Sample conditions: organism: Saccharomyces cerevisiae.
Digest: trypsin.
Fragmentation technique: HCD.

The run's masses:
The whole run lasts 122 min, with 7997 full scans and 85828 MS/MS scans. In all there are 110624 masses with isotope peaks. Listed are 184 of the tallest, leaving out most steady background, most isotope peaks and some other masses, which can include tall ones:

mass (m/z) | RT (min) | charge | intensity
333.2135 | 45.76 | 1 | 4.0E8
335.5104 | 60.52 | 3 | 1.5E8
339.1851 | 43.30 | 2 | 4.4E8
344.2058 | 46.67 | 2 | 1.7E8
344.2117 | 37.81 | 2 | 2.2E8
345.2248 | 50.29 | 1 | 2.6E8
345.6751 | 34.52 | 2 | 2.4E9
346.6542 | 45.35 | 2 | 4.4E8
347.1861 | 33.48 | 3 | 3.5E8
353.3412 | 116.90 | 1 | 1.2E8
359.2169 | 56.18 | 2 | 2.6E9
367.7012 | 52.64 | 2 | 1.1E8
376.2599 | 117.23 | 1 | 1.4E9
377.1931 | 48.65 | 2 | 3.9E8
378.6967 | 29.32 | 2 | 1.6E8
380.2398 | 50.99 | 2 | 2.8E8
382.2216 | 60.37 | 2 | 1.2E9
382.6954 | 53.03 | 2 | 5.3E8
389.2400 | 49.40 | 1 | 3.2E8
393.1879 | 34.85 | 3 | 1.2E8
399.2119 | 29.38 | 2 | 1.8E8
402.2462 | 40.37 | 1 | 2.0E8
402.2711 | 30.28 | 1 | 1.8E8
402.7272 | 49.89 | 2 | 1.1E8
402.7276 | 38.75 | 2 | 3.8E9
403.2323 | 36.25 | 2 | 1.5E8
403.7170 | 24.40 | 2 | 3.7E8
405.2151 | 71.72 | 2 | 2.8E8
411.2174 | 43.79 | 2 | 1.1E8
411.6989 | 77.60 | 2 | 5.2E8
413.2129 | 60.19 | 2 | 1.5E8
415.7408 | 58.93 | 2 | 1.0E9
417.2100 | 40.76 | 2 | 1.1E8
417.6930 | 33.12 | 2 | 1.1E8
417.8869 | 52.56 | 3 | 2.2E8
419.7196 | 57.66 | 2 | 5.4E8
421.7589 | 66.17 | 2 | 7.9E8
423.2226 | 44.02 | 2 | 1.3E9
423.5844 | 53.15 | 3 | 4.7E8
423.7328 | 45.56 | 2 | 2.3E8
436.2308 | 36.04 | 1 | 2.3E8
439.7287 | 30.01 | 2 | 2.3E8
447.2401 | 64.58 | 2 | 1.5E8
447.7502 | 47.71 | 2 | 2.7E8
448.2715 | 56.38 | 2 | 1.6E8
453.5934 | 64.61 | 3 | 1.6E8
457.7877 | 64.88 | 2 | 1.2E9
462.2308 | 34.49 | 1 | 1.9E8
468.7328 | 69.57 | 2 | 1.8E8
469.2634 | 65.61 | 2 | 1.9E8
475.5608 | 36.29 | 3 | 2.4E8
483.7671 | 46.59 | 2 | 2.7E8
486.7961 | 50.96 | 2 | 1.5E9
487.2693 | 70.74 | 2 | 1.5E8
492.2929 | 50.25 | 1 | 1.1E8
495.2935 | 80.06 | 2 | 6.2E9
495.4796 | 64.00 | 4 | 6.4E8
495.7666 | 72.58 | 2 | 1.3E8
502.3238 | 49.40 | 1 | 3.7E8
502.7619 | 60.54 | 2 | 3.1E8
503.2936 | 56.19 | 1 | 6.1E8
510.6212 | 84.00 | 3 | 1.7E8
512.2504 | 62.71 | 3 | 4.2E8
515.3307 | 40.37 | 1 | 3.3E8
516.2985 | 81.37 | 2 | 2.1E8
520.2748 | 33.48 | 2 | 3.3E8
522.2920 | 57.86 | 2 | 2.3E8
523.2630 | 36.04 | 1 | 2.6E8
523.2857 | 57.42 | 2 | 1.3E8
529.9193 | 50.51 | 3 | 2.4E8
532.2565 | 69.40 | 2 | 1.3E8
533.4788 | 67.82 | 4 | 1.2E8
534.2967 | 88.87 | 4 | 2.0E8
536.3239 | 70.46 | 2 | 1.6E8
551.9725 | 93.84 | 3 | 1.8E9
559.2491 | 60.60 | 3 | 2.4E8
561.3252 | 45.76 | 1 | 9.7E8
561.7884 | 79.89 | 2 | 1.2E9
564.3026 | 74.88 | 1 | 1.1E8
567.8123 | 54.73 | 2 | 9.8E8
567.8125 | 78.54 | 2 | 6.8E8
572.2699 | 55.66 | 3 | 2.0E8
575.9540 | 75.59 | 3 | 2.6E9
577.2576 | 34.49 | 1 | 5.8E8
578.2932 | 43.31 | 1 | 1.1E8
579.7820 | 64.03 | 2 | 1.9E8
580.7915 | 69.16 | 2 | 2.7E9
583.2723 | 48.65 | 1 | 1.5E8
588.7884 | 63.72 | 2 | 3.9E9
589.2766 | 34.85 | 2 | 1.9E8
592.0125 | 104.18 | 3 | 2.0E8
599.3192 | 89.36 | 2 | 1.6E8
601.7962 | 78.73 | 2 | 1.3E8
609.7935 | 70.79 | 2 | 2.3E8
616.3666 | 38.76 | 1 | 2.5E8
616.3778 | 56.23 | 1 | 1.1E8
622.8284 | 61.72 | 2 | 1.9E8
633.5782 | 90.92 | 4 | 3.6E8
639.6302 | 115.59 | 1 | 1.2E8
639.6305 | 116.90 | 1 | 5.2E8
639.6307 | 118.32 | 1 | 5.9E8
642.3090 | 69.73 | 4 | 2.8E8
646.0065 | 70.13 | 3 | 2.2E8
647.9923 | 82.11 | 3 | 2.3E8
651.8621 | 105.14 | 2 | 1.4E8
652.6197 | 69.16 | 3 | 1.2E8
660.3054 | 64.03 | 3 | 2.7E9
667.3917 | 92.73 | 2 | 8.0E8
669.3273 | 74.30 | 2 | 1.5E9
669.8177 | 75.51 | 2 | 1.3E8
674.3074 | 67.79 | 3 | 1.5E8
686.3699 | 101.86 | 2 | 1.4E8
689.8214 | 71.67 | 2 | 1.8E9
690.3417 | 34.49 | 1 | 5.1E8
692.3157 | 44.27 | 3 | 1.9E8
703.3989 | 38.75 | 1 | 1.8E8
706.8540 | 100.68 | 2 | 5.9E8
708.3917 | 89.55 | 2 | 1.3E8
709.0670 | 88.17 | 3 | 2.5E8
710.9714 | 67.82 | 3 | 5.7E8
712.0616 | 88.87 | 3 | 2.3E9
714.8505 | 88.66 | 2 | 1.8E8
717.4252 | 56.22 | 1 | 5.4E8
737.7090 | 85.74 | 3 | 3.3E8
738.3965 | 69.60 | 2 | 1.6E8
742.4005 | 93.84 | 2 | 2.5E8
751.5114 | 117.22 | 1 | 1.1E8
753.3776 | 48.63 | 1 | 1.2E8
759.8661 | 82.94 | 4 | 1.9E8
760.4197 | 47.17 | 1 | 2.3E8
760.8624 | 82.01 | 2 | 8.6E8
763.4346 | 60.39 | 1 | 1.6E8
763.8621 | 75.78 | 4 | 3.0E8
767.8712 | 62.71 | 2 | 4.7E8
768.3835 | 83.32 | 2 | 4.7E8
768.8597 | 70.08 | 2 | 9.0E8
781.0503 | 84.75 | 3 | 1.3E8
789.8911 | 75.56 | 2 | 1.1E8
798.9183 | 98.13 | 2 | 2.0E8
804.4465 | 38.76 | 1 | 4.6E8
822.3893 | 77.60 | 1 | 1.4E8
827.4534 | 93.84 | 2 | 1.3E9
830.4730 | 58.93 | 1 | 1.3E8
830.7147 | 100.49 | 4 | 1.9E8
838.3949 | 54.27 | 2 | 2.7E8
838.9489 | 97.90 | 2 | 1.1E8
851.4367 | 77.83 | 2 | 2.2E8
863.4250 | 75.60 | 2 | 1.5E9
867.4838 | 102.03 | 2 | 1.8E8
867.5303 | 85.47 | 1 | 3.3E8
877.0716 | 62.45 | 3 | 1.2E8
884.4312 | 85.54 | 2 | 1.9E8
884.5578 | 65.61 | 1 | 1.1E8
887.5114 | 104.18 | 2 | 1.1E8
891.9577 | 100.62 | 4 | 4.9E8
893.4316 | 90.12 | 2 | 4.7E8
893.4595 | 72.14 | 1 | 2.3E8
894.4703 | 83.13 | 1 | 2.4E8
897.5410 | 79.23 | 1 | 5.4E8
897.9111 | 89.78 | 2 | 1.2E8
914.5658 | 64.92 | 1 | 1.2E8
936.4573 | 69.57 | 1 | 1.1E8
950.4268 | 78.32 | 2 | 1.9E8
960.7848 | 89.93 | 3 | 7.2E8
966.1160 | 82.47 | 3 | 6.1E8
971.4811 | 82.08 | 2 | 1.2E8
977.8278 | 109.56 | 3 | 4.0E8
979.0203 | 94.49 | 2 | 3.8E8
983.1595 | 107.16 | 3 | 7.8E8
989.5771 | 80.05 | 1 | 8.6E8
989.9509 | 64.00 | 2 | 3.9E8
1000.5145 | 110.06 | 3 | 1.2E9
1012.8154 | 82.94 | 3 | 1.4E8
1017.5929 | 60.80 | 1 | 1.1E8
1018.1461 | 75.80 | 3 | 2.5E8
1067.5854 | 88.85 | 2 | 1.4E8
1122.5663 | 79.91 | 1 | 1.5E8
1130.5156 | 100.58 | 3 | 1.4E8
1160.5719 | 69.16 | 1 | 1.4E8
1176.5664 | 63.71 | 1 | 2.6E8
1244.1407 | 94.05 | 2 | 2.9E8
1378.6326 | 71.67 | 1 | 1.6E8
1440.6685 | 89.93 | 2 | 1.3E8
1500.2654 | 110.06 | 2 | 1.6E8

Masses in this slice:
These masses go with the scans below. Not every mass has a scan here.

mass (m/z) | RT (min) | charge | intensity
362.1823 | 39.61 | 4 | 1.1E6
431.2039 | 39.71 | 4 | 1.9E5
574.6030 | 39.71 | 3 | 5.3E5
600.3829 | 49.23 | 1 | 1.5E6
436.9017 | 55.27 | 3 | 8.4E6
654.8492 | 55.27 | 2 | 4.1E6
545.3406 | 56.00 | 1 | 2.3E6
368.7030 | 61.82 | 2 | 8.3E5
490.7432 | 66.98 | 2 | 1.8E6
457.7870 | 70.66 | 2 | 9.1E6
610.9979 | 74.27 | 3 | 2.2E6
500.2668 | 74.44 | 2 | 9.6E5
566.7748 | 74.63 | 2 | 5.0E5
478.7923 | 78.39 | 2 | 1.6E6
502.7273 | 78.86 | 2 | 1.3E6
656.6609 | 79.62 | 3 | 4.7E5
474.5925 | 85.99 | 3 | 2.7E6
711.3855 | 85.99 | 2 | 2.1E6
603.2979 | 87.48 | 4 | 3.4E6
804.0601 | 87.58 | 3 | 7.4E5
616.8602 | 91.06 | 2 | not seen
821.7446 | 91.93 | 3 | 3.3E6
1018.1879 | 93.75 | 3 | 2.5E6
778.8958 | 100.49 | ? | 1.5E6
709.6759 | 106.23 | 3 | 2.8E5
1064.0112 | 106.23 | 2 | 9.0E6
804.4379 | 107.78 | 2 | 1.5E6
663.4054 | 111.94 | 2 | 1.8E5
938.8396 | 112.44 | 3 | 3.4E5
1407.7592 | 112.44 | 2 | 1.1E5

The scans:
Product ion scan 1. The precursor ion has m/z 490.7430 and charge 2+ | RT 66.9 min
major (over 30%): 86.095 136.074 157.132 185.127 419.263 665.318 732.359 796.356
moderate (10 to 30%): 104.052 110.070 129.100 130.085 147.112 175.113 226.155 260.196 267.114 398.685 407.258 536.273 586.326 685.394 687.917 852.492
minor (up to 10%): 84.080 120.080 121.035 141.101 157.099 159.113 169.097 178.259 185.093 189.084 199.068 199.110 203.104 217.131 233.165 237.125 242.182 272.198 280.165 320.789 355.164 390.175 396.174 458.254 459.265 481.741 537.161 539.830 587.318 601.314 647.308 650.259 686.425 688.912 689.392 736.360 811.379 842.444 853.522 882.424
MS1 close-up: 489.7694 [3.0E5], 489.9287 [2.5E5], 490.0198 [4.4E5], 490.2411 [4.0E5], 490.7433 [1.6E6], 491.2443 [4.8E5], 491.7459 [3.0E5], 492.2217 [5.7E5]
Peak identities: 147.11 [y1]; 260.20 [y2]; 536.27 [y4]; 665.32 [y5]; 796.36 [y6]; 398.69 [y6++]; 185.13 [b2]; 129.10 [y1-H2O]; 130.09 [y1-NH3]; 601.31 [y5-CH4SO]; 647.31 [y5-H2O]; 732.36 [y6-CH4SO]; 390.18 [y6-NH3++]; 157.13 [a2]; 481.74 [precursor-H2O++]; 84.08 [Imm-K-NH3]; 86.10 [Imm-L/I]; 104.05 [Imm-M]
Candidate: ALMEM[+15.9949]ELK
Chance of being right: 99%

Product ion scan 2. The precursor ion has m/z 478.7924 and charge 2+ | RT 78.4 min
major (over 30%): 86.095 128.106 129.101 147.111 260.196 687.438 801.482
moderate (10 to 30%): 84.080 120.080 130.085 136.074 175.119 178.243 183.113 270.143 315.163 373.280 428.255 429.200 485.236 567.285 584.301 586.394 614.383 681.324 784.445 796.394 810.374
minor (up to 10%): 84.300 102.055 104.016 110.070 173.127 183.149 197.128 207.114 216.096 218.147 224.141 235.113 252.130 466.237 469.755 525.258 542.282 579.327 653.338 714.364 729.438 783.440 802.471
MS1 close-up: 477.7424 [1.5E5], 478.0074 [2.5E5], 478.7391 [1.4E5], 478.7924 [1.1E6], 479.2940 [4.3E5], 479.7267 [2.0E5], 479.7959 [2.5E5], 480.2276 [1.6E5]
Peak identities: 147.11 [y1]; 260.20 [y2]; 373.28 [y3]; 586.39 [y5]; 687.44 [y6]; 801.48 [y7]; 270.14 [b2]; 485.24 [b4]; 584.30 [b5]; 129.10 [y1-H2O]; 130.09 [y1-NH3]; 784.45 [y7-NH3]; 252.13 [b2-H2O]; 567.29 [b5-NH3]; 128.11 [a1]; 216.10 [internal NT]; 315.16 [internal TNV]; 84.08 [Imm-K-NH3]; 86.10 [Imm-L/I]
Candidate: [+42.0106]-LNTNVILK
Chance of being right: 85%

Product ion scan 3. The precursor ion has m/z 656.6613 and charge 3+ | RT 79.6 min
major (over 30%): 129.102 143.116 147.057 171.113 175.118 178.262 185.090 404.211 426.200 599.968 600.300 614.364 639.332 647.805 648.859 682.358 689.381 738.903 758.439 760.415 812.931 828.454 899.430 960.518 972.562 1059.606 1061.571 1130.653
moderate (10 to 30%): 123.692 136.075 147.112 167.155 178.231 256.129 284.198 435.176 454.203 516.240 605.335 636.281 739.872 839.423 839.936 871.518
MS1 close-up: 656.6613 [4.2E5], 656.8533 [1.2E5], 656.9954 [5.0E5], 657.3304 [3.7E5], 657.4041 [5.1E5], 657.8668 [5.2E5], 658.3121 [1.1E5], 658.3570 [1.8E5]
Peak identities: 175.12 [y1]; 689.38 [y5]; 760.42 [y6]; 960.52 [y8]; 1061.57 [y9]; 682.36 [y12++]; 738.90 [y13++]; 899.43 [y15++]; 171.11 [b2]; 143.12 [a2]; 435.18 [internal C[+71.0371]M[+15.9949]L]
Candidate: AVC[+71.0371]M[+15.9949]LSNTTSIAEAWKR
Chance of being right: 90%

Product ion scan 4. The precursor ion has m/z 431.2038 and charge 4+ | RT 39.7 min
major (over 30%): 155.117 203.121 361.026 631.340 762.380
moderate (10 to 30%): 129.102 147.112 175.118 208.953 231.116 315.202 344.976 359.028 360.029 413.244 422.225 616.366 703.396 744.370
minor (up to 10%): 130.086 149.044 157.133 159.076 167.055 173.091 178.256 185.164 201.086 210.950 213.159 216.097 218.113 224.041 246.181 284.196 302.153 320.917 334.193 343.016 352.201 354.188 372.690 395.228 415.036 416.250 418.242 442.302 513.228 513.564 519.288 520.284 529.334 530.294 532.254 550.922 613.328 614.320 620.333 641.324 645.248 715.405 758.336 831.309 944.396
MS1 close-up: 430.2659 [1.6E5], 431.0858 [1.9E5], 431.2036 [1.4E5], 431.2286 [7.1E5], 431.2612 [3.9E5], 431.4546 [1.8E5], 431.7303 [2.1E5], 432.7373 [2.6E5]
Peak identities: 175.12 [y1]; 418.24 [y3]; 519.29 [y4]; 620.33 [y5]; 354.19 [y6++]; 513.23 [y13+++]; 550.92 [y14+++]; 157.13 [a2]; 513.56 [y13+++ iso1]
Candidate: ALERDEDADSTTKDR
Chance of being right: 90%

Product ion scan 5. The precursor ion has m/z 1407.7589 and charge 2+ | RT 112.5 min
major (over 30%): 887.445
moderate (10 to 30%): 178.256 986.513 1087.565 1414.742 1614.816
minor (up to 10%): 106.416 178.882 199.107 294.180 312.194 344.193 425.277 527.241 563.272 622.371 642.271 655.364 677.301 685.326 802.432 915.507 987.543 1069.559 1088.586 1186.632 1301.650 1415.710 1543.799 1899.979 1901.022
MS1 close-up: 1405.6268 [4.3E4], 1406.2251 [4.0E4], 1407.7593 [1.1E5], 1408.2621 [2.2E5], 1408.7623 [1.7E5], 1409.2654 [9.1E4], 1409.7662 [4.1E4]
Peak identities: 563.27 [y5]; 677.30 [y6]; 887.45 [y8]; 986.51 [y9]; 1087.57 [y10]; 1186.63 [y11]; 1301.65 [y12]; 1414.74 [y13]; 1543.80 [y14]; 1614.82 [y15]; 1899.98 [y18]; 802.43 [b7]; 915.51 [b8]; 1069.56 [y10-H2O]; 344.19 [b3-H2O]; 199.11 [internal PT]; 294.18 [internal PTL-H2O]; 312.19 [internal PTL]; 425.28 [internal PTLI]; 527.24 [internal PINSD]; 642.27 [internal PINSDD]
Candidate: FTLEPTLIATLAELDVTVPINSDDVK
Chance of being right: 90%

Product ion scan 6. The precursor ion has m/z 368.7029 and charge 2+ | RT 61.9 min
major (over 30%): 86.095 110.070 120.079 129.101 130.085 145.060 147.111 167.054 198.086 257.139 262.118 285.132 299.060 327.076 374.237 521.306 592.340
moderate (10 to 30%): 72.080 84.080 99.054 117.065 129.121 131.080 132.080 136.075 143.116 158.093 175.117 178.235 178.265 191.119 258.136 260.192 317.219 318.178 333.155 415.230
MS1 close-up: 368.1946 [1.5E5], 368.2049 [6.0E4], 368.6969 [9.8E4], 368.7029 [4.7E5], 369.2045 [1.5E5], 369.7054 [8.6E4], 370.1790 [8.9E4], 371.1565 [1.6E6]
Peak identities: 147.11 [y1]; 260.19 [y2]; 317.22 [y3]; 374.24 [y4]; 521.31 [y5]; 592.34 [y6]; 145.06 [b2]; 129.10 [y1-H2O]; 130.09 [y1-NH3]; 198.09 [b3-H2O]; 117.07 [a2]; 262.12 [internal FGG]; 333.16 [internal AFGG]; 84.08 [Imm-K-NH3]; 86.10 [Imm-L/I]; 120.08 [Imm-F]
Candidate: GSAFGGIK
Chance of being right: 99%

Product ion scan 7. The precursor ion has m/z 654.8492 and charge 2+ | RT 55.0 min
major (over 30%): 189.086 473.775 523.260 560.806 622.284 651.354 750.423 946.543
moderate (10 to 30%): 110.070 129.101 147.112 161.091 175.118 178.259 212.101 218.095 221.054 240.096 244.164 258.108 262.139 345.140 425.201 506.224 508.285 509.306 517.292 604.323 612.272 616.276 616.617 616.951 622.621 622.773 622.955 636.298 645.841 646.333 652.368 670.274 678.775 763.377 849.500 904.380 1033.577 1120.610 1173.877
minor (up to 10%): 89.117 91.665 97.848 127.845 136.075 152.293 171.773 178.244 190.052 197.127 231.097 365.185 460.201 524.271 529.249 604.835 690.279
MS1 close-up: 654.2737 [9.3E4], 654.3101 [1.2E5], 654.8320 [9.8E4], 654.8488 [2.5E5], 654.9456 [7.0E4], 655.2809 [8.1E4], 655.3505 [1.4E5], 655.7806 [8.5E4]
Peak identities: 175.12 [y1]; 523.26 [y4]; 651.35 [y5]; 750.42 [y6]; 946.54 [y8]; 473.78 [y8++]; 1033.58 [y9]; 517.29 [y9++]; 1120.61 [y10]; 560.81 [y10++]; 604.32 [y11++]; 189.09 [b2]; 460.20 [b5]; 508.29 [y9-H2O++]; 258.11 [b3-H2O]; 345.14 [b4-H2O]; 161.09 [a2]; 645.84 [precursor-H2O++]; 646.33 [precursor-NH3++]; 197.13 [internal PV]
Candidate: TSSSPVVKSFNR
Chance of being right: 99%

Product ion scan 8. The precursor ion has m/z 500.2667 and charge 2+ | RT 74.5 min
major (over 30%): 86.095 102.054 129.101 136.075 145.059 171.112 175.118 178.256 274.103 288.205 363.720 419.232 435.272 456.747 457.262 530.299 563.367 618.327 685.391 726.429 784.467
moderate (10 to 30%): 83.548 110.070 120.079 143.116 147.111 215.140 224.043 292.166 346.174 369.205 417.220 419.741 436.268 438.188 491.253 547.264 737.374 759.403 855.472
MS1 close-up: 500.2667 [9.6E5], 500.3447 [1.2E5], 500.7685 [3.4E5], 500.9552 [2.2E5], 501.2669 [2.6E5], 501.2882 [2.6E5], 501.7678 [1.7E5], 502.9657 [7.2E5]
Peak identities: 175.12 [y1]; 288.21 [y2]; 435.27 [y3]; 563.37 [y4]; 726.43 [y5]; 363.72 [y5++]; 855.47 [y6]; 456.75 [y7++]; 145.06 [b2]; 274.10 [b3]; 419.23 [y6-H2O++]; 491.25 [precursor-H2O++]; 292.17 [internal YK]; 86.10 [Imm-L/I]; 102.05 [Imm-E]; 120.08 [Imm-F]; 136.08 [Imm-Y]
Candidate: SGEYKFLR
Chance of being right: 99%

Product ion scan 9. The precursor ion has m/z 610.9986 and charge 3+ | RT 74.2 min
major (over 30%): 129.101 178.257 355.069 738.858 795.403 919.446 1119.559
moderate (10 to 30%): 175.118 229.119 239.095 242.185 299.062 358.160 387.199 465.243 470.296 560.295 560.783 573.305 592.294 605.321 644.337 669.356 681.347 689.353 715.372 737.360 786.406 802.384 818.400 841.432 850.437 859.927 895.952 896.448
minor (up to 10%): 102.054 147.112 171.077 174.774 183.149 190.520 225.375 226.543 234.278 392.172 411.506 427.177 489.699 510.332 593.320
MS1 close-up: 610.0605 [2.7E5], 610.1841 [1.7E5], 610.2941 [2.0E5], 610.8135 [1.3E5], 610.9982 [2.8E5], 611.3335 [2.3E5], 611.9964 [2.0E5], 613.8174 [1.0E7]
Peak identities: 175.12 [y1]; 689.35 [y5]; 818.40 [y6]; 919.45 [y7]; 1119.56 [y9]; 681.35 [y11++]; 738.86 [y12++]; 795.40 [y13++]; 573.31 [y14+++]; 242.19 [b2]; 470.30 [b4]; 786.41 [y13-H2O++]; 850.44 [y14-H2O++]; 605.32 [precursor-NH3+++]; 358.16 [internal LDE]; 102.05 [Imm-E]
Candidate: LKLDEISLTEEEKQR
Chance of being right: 99%

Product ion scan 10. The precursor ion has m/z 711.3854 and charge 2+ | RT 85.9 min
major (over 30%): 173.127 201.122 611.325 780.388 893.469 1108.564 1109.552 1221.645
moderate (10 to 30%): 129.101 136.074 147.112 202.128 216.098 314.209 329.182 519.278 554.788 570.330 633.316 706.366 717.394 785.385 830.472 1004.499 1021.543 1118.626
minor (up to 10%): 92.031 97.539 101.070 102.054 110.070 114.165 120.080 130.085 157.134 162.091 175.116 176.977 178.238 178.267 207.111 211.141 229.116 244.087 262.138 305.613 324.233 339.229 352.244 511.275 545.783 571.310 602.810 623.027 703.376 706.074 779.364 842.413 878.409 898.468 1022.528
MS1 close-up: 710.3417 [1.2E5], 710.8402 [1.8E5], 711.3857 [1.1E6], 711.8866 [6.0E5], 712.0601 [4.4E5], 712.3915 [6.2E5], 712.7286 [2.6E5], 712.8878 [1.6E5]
Peak identities: 147.11 [y1]; 262.14 [y2]; 519.28 [y4]; 633.32 [y5]; 780.39 [y6]; 893.47 [y7]; 1021.54 [y8]; 511.28 [y8++]; 1108.56 [y9]; 554.79 [y9++]; 1221.65 [y10]; 611.33 [y10++]; 201.12 [b2]; 314.21 [b3]; 129.10 [y1-H2O]; 130.09 [y1-NH3]; 1004.50 [y8-NH3]; 545.78 [y9-H2O++]; 602.81 [y10-NH3++]; 173.13 [a2]; 216.10 [internal SQ]; 329.18 [internal LSQ]; 101.07 [Imm-Q]; 102.05 [Imm-E]; 120.08 [Imm-F]
Candidate: TVLSQIFNEKDK
Chance of being right: 99%

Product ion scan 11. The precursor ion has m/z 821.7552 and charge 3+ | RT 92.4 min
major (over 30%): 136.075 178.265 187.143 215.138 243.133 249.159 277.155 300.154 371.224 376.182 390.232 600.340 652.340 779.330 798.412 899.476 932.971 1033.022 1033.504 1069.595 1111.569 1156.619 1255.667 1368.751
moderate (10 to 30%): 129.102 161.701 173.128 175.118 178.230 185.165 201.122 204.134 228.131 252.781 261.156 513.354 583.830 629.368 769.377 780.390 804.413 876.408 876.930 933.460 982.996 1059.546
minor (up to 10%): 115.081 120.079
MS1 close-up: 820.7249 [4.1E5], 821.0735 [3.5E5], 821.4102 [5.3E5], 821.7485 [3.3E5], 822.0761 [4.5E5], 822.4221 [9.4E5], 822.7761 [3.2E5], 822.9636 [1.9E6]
Peak identities: 204.13 [y2]; 261.16 [y3]; 376.18 [y4]; 652.34 [y6]; 876.41 [y16++]; 932.97 [y17++]; 1033.02 [y19++]; 243.13 [b2]; 300.15 [b3]; 129.10 [y1-H2O]; 215.14 [a2]; 136.08 [Imm-Y]
Candidate: LEGVTVLGDDVEVKDEIYIN[+0.9840]GGK
Chance of being right: 90%

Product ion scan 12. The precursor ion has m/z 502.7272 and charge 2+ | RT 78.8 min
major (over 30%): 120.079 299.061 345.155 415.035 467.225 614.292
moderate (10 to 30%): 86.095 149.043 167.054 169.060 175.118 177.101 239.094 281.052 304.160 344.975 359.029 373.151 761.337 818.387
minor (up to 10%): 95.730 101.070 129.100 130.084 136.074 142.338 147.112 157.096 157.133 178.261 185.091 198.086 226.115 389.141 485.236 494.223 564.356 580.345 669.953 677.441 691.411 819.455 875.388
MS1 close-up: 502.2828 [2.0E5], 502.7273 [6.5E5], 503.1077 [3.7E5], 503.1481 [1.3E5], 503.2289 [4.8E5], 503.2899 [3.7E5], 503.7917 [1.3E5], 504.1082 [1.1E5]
Peak identities: 175.12 [y1]; 304.16 [y2]; 467.23 [y3]; 614.29 [y4]; 818.39 [y6]; 875.39 [y7]; 169.06 [b2-H2O]; 373.15 [b4-H2O]; 120.08 [Imm-F]; 136.07 [Imm-Y]
Candidate: EGGFFYER
Chance of being right: 99%

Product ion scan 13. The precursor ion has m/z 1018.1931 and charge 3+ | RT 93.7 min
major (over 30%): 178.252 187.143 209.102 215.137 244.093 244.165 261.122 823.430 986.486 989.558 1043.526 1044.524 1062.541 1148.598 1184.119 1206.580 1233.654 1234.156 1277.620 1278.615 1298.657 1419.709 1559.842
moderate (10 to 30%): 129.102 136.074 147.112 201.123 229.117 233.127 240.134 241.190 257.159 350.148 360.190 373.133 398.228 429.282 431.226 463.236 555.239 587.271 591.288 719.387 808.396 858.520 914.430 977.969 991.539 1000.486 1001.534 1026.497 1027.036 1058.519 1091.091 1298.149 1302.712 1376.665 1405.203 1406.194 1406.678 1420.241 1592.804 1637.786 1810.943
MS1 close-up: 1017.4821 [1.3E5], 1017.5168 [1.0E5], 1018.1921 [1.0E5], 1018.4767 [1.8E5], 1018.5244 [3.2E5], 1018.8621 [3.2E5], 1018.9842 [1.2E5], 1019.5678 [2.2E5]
Peak identities: 147.11 [y1]; 244.17 [y2]; 858.52 [y7]; 1302.71 [y11]; 1559.84 [y14]; 991.54 [y18++]; 1091.09 [y20++]; 1148.60 [y21++]; 1184.12 [y22++]; 1233.65 [y23++]; 1298.15 [y24++]; 1419.71 [y26++]; 215.14 [b2]; 587.27 [b5]; 1405.20 [b26++]; 129.10 [y1-H2O]; 187.14 [a2]; 360.19 [internal PVY]; 373.13 [internal DQE]; 136.07 [Imm-Y]; 1234.16 [y23++ iso1]; 1298.66 [y24++ iso1]
Candidate: TIDQEVADQAATHIASVSELDRPVYVPK
Chance of being right: 90%

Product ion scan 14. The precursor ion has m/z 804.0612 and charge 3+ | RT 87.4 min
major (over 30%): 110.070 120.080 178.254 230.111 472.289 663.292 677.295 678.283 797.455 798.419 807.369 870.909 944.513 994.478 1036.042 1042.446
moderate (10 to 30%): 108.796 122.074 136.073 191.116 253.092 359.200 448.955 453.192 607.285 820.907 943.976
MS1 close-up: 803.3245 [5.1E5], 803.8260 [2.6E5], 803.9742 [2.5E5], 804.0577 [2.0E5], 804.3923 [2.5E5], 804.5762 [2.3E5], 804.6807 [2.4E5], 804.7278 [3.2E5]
Peak identities: 359.20 [y3]; 472.29 [y4]; 797.46 [y7]; 944.51 [y8]; 677.30 [b11++]; 807.37 [b13++]; 253.09 [internal HD]; 110.07 [Imm-H]; 120.08 [Imm-F]
Candidate: DAHQFLHDHDHIFPLDLPSR
Chance of being right: 90%

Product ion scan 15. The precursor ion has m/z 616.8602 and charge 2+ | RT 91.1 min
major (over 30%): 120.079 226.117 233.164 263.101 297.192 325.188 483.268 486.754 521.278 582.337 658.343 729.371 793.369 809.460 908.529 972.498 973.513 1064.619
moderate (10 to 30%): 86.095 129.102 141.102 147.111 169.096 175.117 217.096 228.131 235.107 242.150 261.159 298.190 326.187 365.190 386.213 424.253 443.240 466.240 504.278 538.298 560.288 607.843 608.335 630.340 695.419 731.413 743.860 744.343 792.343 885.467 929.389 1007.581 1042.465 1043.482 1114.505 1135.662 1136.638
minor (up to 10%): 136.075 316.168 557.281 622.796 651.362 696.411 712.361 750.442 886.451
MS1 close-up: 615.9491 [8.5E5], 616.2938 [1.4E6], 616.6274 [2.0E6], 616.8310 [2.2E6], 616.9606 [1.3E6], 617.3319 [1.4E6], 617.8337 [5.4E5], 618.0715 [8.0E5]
Peak identities: 175.12 [y1]; 386.21 [y4]; 483.27 [y5]; 582.34 [y6]; 695.42 [y7]; 809.46 [y8]; 908.53 [y9]; 1007.58 [y10]; 1064.62 [y11]; 1135.66 [y12]; 169.10 [b2]; 226.12 [b3]; 325.19 [b4]; 424.25 [b5]; 538.30 [b6]; 750.44 [b8]; 466.24 [y5-NH3]; 521.28 [b6-NH3]; 141.10 [a2]; 297.19 [a4]; 607.84 [precursor-H2O++]; 608.34 [precursor-NH3++]; 228.13 [internal NI]; 86.10 [Imm-L/I]
Candidate: PAGVVNIVPGPGR
Chance of being right: 99%

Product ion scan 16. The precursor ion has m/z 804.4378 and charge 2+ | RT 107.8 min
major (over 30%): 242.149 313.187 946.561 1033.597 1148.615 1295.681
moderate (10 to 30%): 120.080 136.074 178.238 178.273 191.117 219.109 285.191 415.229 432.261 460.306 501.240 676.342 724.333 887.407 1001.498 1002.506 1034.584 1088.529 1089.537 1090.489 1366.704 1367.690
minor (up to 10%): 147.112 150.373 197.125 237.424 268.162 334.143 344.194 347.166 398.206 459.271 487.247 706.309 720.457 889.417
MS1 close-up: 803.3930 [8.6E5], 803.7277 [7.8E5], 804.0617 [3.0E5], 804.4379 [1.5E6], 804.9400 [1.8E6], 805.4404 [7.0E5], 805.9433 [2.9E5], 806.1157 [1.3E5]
Peak identities: 147.11 [y1]; 460.31 [y4]; 720.46 [y6]; 946.56 [y8]; 1033.60 [y9]; 1148.62 [y10]; 1295.68 [y11]; 1366.70 [y12]; 242.15 [b3]; 313.19 [b4]; 285.19 [a4]; 191.12 [internal AF-CO]; 219.11 [internal AF]; 120.08 [Imm-F]
Candidate: AGLAFDSPEFLSLLK
Chance of being right: 99%

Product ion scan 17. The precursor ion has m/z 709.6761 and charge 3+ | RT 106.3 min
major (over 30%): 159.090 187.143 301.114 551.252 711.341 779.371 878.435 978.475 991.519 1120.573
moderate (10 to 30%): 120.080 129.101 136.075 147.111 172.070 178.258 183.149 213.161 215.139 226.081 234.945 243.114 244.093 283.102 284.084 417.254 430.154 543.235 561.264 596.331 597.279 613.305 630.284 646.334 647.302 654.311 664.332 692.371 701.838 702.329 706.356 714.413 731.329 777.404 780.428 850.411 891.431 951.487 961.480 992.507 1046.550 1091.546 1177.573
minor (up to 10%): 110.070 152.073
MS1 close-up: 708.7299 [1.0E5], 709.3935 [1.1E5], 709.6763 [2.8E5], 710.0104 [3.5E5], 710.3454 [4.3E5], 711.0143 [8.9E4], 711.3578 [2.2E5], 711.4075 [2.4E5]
Peak identities: 147.11 [y1]; 706.36 [y6]; 777.40 [y7]; 891.43 [y8]; 978.48 [y9]; 1091.55 [y10]; 215.14 [b2]; 129.10 [y1-H2O]; 731.33 [b6-H2O]; 187.14 [a2]; 301.11 [internal NAD]; 120.08 [Imm-F]; 159.09 [Imm-W]
Candidate: TIEEFETWLSNADTETLK
Chance of being right: 90%

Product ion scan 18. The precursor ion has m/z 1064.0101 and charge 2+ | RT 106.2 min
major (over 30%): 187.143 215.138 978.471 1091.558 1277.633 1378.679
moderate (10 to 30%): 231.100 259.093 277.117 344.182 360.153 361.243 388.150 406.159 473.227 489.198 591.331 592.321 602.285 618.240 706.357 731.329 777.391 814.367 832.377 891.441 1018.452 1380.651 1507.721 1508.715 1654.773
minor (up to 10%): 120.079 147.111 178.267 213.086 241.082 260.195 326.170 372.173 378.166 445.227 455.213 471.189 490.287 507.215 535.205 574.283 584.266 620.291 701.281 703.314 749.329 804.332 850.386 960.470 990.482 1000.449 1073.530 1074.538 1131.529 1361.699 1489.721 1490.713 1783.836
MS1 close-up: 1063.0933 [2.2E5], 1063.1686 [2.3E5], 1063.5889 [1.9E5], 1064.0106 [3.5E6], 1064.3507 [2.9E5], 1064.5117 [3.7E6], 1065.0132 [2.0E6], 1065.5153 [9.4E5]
Same neutral mass as scan 17, in a different charge state and at about the same time. Recurring here: that scan's b2, y1, y6, y7, y8, y9 and y10.
Peak identities: 147.11 [y1]; 260.20 [y2]; 361.24 [y3]; 490.29 [y4]; 591.33 [y5]; 706.36 [y6]; 777.39 [y7]; 891.44 [y8]; 978.47 [y9]; 1091.56 [y10]; 1277.63 [y11]; 1378.68 [y12]; 1507.72 [y13]; 1654.77 [y14]; 1783.84 [y15]; 215.14 [b2]; 344.18 [b3]; 473.23 [b4]; 620.29 [b5]; 749.33 [b6]; 850.39 [b7]; 960.47 [y9-H2O]; 1073.53 [y10-H2O]; 1074.54 [y10-NH3]; 1489.72 [y13-H2O]; 1490.71 [y13-NH3]; 326.17 [b3-H2O]; 455.21 [b4-H2O]; 602.29 [b5-H2O]; 731.33 [b6-H2O]; 832.38 [b7-H2O]; 1018.45 [b8-H2O]; 1131.53 [b9-H2O]; 187.14 [a2]; 445.23 [a4]; 241.08 [internal EE-H2O]; 259.09 [internal EE]; 277.12 [internal EF]; 360.15 [internal FET-H2O]; 372.17 [internal IEE]; 378.17 [internal FET]; 388.15 [internal EEF-H2O]; 406.16 [internal EEF]; 535.21 [internal EEFE]; 120.08 [Imm-F]; 1508.72 [y13 iso1]
Candidate: TIEEFETWLSNADTETLK
Chance of being right: 99%

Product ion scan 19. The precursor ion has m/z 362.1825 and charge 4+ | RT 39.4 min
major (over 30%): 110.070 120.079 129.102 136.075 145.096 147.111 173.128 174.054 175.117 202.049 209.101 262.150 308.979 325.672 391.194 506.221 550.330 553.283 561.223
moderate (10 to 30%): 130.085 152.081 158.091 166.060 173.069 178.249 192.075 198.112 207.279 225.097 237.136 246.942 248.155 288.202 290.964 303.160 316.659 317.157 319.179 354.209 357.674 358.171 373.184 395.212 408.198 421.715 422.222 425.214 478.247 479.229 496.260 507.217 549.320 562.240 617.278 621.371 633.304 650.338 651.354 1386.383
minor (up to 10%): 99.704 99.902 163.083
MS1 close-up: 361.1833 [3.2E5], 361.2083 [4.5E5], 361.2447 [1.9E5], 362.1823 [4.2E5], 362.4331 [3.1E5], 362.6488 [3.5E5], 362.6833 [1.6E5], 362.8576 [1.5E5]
Peak identities: 175.12 [y1]; 617.28 [y5]; 357.67 [y6++]; 209.10 [b2]; 633.30 [b6]; 317.16 [b6++]; 158.09 [y1-NH3]; 395.21 [y3-CH4SO]; 496.26 [y4-CH4SO]; 553.28 [y5-CH4SO]; 325.67 [y6-CH4SO++]; 478.25 [b5-H2O]; 110.07 [Imm-H]
Candidate: AHSISHVPGTHM[+15.9949]R
Chance of being right: 99%

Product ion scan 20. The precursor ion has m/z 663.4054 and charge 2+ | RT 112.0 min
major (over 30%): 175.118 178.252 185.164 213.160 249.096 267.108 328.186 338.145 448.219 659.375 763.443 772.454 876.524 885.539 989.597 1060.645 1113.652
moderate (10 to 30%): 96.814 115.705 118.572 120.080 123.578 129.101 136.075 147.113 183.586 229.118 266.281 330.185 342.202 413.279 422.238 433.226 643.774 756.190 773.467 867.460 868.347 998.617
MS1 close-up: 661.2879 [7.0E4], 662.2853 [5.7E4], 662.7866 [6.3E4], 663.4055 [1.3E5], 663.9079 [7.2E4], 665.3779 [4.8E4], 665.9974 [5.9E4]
Peak identities: 175.12 [y1]; 659.38 [y5]; 330.19 [y5++]; 772.45 [y6]; 885.54 [y7]; 998.62 [y8]; 1113.65 [y9]; 213.16 [b2]; 328.19 [b3]; 185.16 [a2]; 229.12 [internal LD]; 342.20 [internal LDI]
Candidate: VLDILLELLER
Chance of being right: 99%

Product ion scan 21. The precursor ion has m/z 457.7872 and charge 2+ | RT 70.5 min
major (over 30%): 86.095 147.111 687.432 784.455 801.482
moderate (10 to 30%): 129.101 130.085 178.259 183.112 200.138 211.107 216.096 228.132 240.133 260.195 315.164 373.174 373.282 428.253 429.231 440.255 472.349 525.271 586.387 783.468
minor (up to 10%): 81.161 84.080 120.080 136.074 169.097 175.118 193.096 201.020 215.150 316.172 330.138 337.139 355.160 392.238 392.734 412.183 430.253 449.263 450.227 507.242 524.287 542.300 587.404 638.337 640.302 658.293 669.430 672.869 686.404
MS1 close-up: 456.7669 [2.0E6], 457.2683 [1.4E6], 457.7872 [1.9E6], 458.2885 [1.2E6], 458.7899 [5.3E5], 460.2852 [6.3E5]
Against scan 2, the neutral mass is about 42.01 Da lighter. Recurring here: that scan's y1, y2, y3, y5, y6 and y7. Moved by the same mass: scan 2's b2 to 228.13, b5 to 542.30.
Peak identities: 147.11 [y1]; 260.20 [y2]; 373.28 [y3]; 472.35 [y4]; 586.39 [y5]; 687.43 [y6]; 801.48 [y7]; 228.13 [b2]; 542.30 [b5]; 129.10 [y1-H2O]; 130.09 [y1-NH3]; 669.43 [y6-H2O]; 783.47 [y7-H2O]; 784.46 [y7-NH3]; 392.24 [y7-H2O++]; 392.73 [y7-NH3++]; 211.11 [b2-NH3]; 524.29 [b5-H2O]; 525.27 [b5-NH3]; 638.34 [b6-NH3]; 200.14 [a2]; 449.26 [precursor-NH3++]; 216.10 [internal NT]; 315.16 [internal TNV]; 330.14 [internal NTN]; 84.08 [Imm-K-NH3]; 86.10 [Imm-L/I]
Candidate: LNTNVILK
Chance of being right: 99%

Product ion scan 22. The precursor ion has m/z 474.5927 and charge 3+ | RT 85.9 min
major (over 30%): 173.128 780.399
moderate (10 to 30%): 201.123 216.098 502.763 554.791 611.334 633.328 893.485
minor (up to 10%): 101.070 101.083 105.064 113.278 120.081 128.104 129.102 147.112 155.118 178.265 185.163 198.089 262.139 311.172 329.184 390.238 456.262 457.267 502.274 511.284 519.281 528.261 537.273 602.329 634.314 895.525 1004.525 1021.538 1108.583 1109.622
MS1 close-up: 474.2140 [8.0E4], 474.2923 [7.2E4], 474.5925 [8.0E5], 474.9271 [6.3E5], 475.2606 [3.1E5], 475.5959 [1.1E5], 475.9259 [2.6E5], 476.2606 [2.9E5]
The same neutral mass as scan 10, at another charge and at about the same time. Recurring here: scan 10's y4, y5, y6, y7, y8, y9, y9++ and y10++.
Peak identities: 147.11 [y1]; 262.14 [y2]; 390.24 [y3]; 519.28 [y4]; 633.33 [y5]; 780.40 [y6]; 893.49 [y7]; 1021.54 [y8]; 1108.58 [y9]; 554.79 [y9++]; 611.33 [y10++]; 201.12 [b2]; 1004.53 [y8-NH3]; 502.27 [y8-H2O++]; 502.76 [y8-NH3++]; 602.33 [y10-H2O++]; 511.28 [b5-H2O]; 173.13 [a2]; 198.09 [internal SQ-H2O]; 216.10 [internal SQ]; 311.17 [internal LSQ-H2O]; 329.18 [internal LSQ]; 120.08 [Imm-F]
Candidate: TVLSQIFNEKDK
Chance of being right: 99%

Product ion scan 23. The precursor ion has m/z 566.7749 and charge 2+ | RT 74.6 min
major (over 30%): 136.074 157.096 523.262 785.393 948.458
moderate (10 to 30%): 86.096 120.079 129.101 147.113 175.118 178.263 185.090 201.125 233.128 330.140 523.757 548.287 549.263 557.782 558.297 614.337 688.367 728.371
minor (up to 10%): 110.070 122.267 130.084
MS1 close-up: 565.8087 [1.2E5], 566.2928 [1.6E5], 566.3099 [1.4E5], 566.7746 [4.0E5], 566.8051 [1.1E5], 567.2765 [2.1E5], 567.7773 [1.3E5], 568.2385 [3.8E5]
Peak identities: 175.12 [y1]; 614.34 [y4]; 728.37 [y5]; 785.39 [y6]; 948.46 [y7]; 523.26 [y8++]; 185.09 [b2]; 330.14 [b3-H2O]; 157.10 [a2]; 86.10 [Imm-L/I]; 136.07 [Imm-Y]
Candidate: SPYGNYYLR
Chance of being right: 99%

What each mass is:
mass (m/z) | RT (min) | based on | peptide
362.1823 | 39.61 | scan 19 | AHSISHVPGTHM[+15.9949]R
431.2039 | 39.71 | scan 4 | ALERDEDADSTTKDR
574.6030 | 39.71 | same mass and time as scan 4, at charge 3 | ALERDEDADSTTKDR
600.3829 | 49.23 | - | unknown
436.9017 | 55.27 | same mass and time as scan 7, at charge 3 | TSSSPVVKSFNR
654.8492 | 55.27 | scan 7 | TSSSPVVKSFNR
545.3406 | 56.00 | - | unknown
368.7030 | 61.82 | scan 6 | GSAFGGIK
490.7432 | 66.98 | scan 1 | ALMEM[+15.9949]ELK
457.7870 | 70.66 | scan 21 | LNTNVILK
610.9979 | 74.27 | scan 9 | LKLDEISLTEEEKQR
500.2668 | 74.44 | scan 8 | SGEYKFLR
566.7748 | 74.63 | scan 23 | SPYGNYYLR
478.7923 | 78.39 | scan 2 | [+42.0106]-LNTNVILK
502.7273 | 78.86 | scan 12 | EGGFFYER
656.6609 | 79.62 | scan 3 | AVC[+71.0371]M[+15.9949]LSNTTSIAEAWKR
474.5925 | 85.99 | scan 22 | TVLSQIFNEKDK
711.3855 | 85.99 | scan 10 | TVLSQIFNEKDK
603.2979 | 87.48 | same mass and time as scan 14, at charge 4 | DAHQFLHDHDHIFPLDLPSR
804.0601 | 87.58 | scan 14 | DAHQFLHDHDHIFPLDLPSR
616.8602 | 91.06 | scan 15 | PAGVVNIVPGPGR
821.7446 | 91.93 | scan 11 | LEGVTVLGDDVEVKDEIYIN[+0.9840]GGK
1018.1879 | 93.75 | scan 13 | TIDQEVADQAATHIASVSELDRPVYVPK
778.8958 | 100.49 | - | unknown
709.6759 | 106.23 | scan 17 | TIEEFETWLSNADTETLK
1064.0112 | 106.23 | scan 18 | TIEEFETWLSNADTETLK
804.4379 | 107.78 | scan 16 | AGLAFDSPEFLSLLK
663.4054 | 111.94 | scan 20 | VLDILLELLER
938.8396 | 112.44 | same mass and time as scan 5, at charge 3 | FTLEPTLIATLAELDVTVPINSDDVK
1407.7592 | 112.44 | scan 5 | FTLEPTLIATLAELDVTVPINSDDVK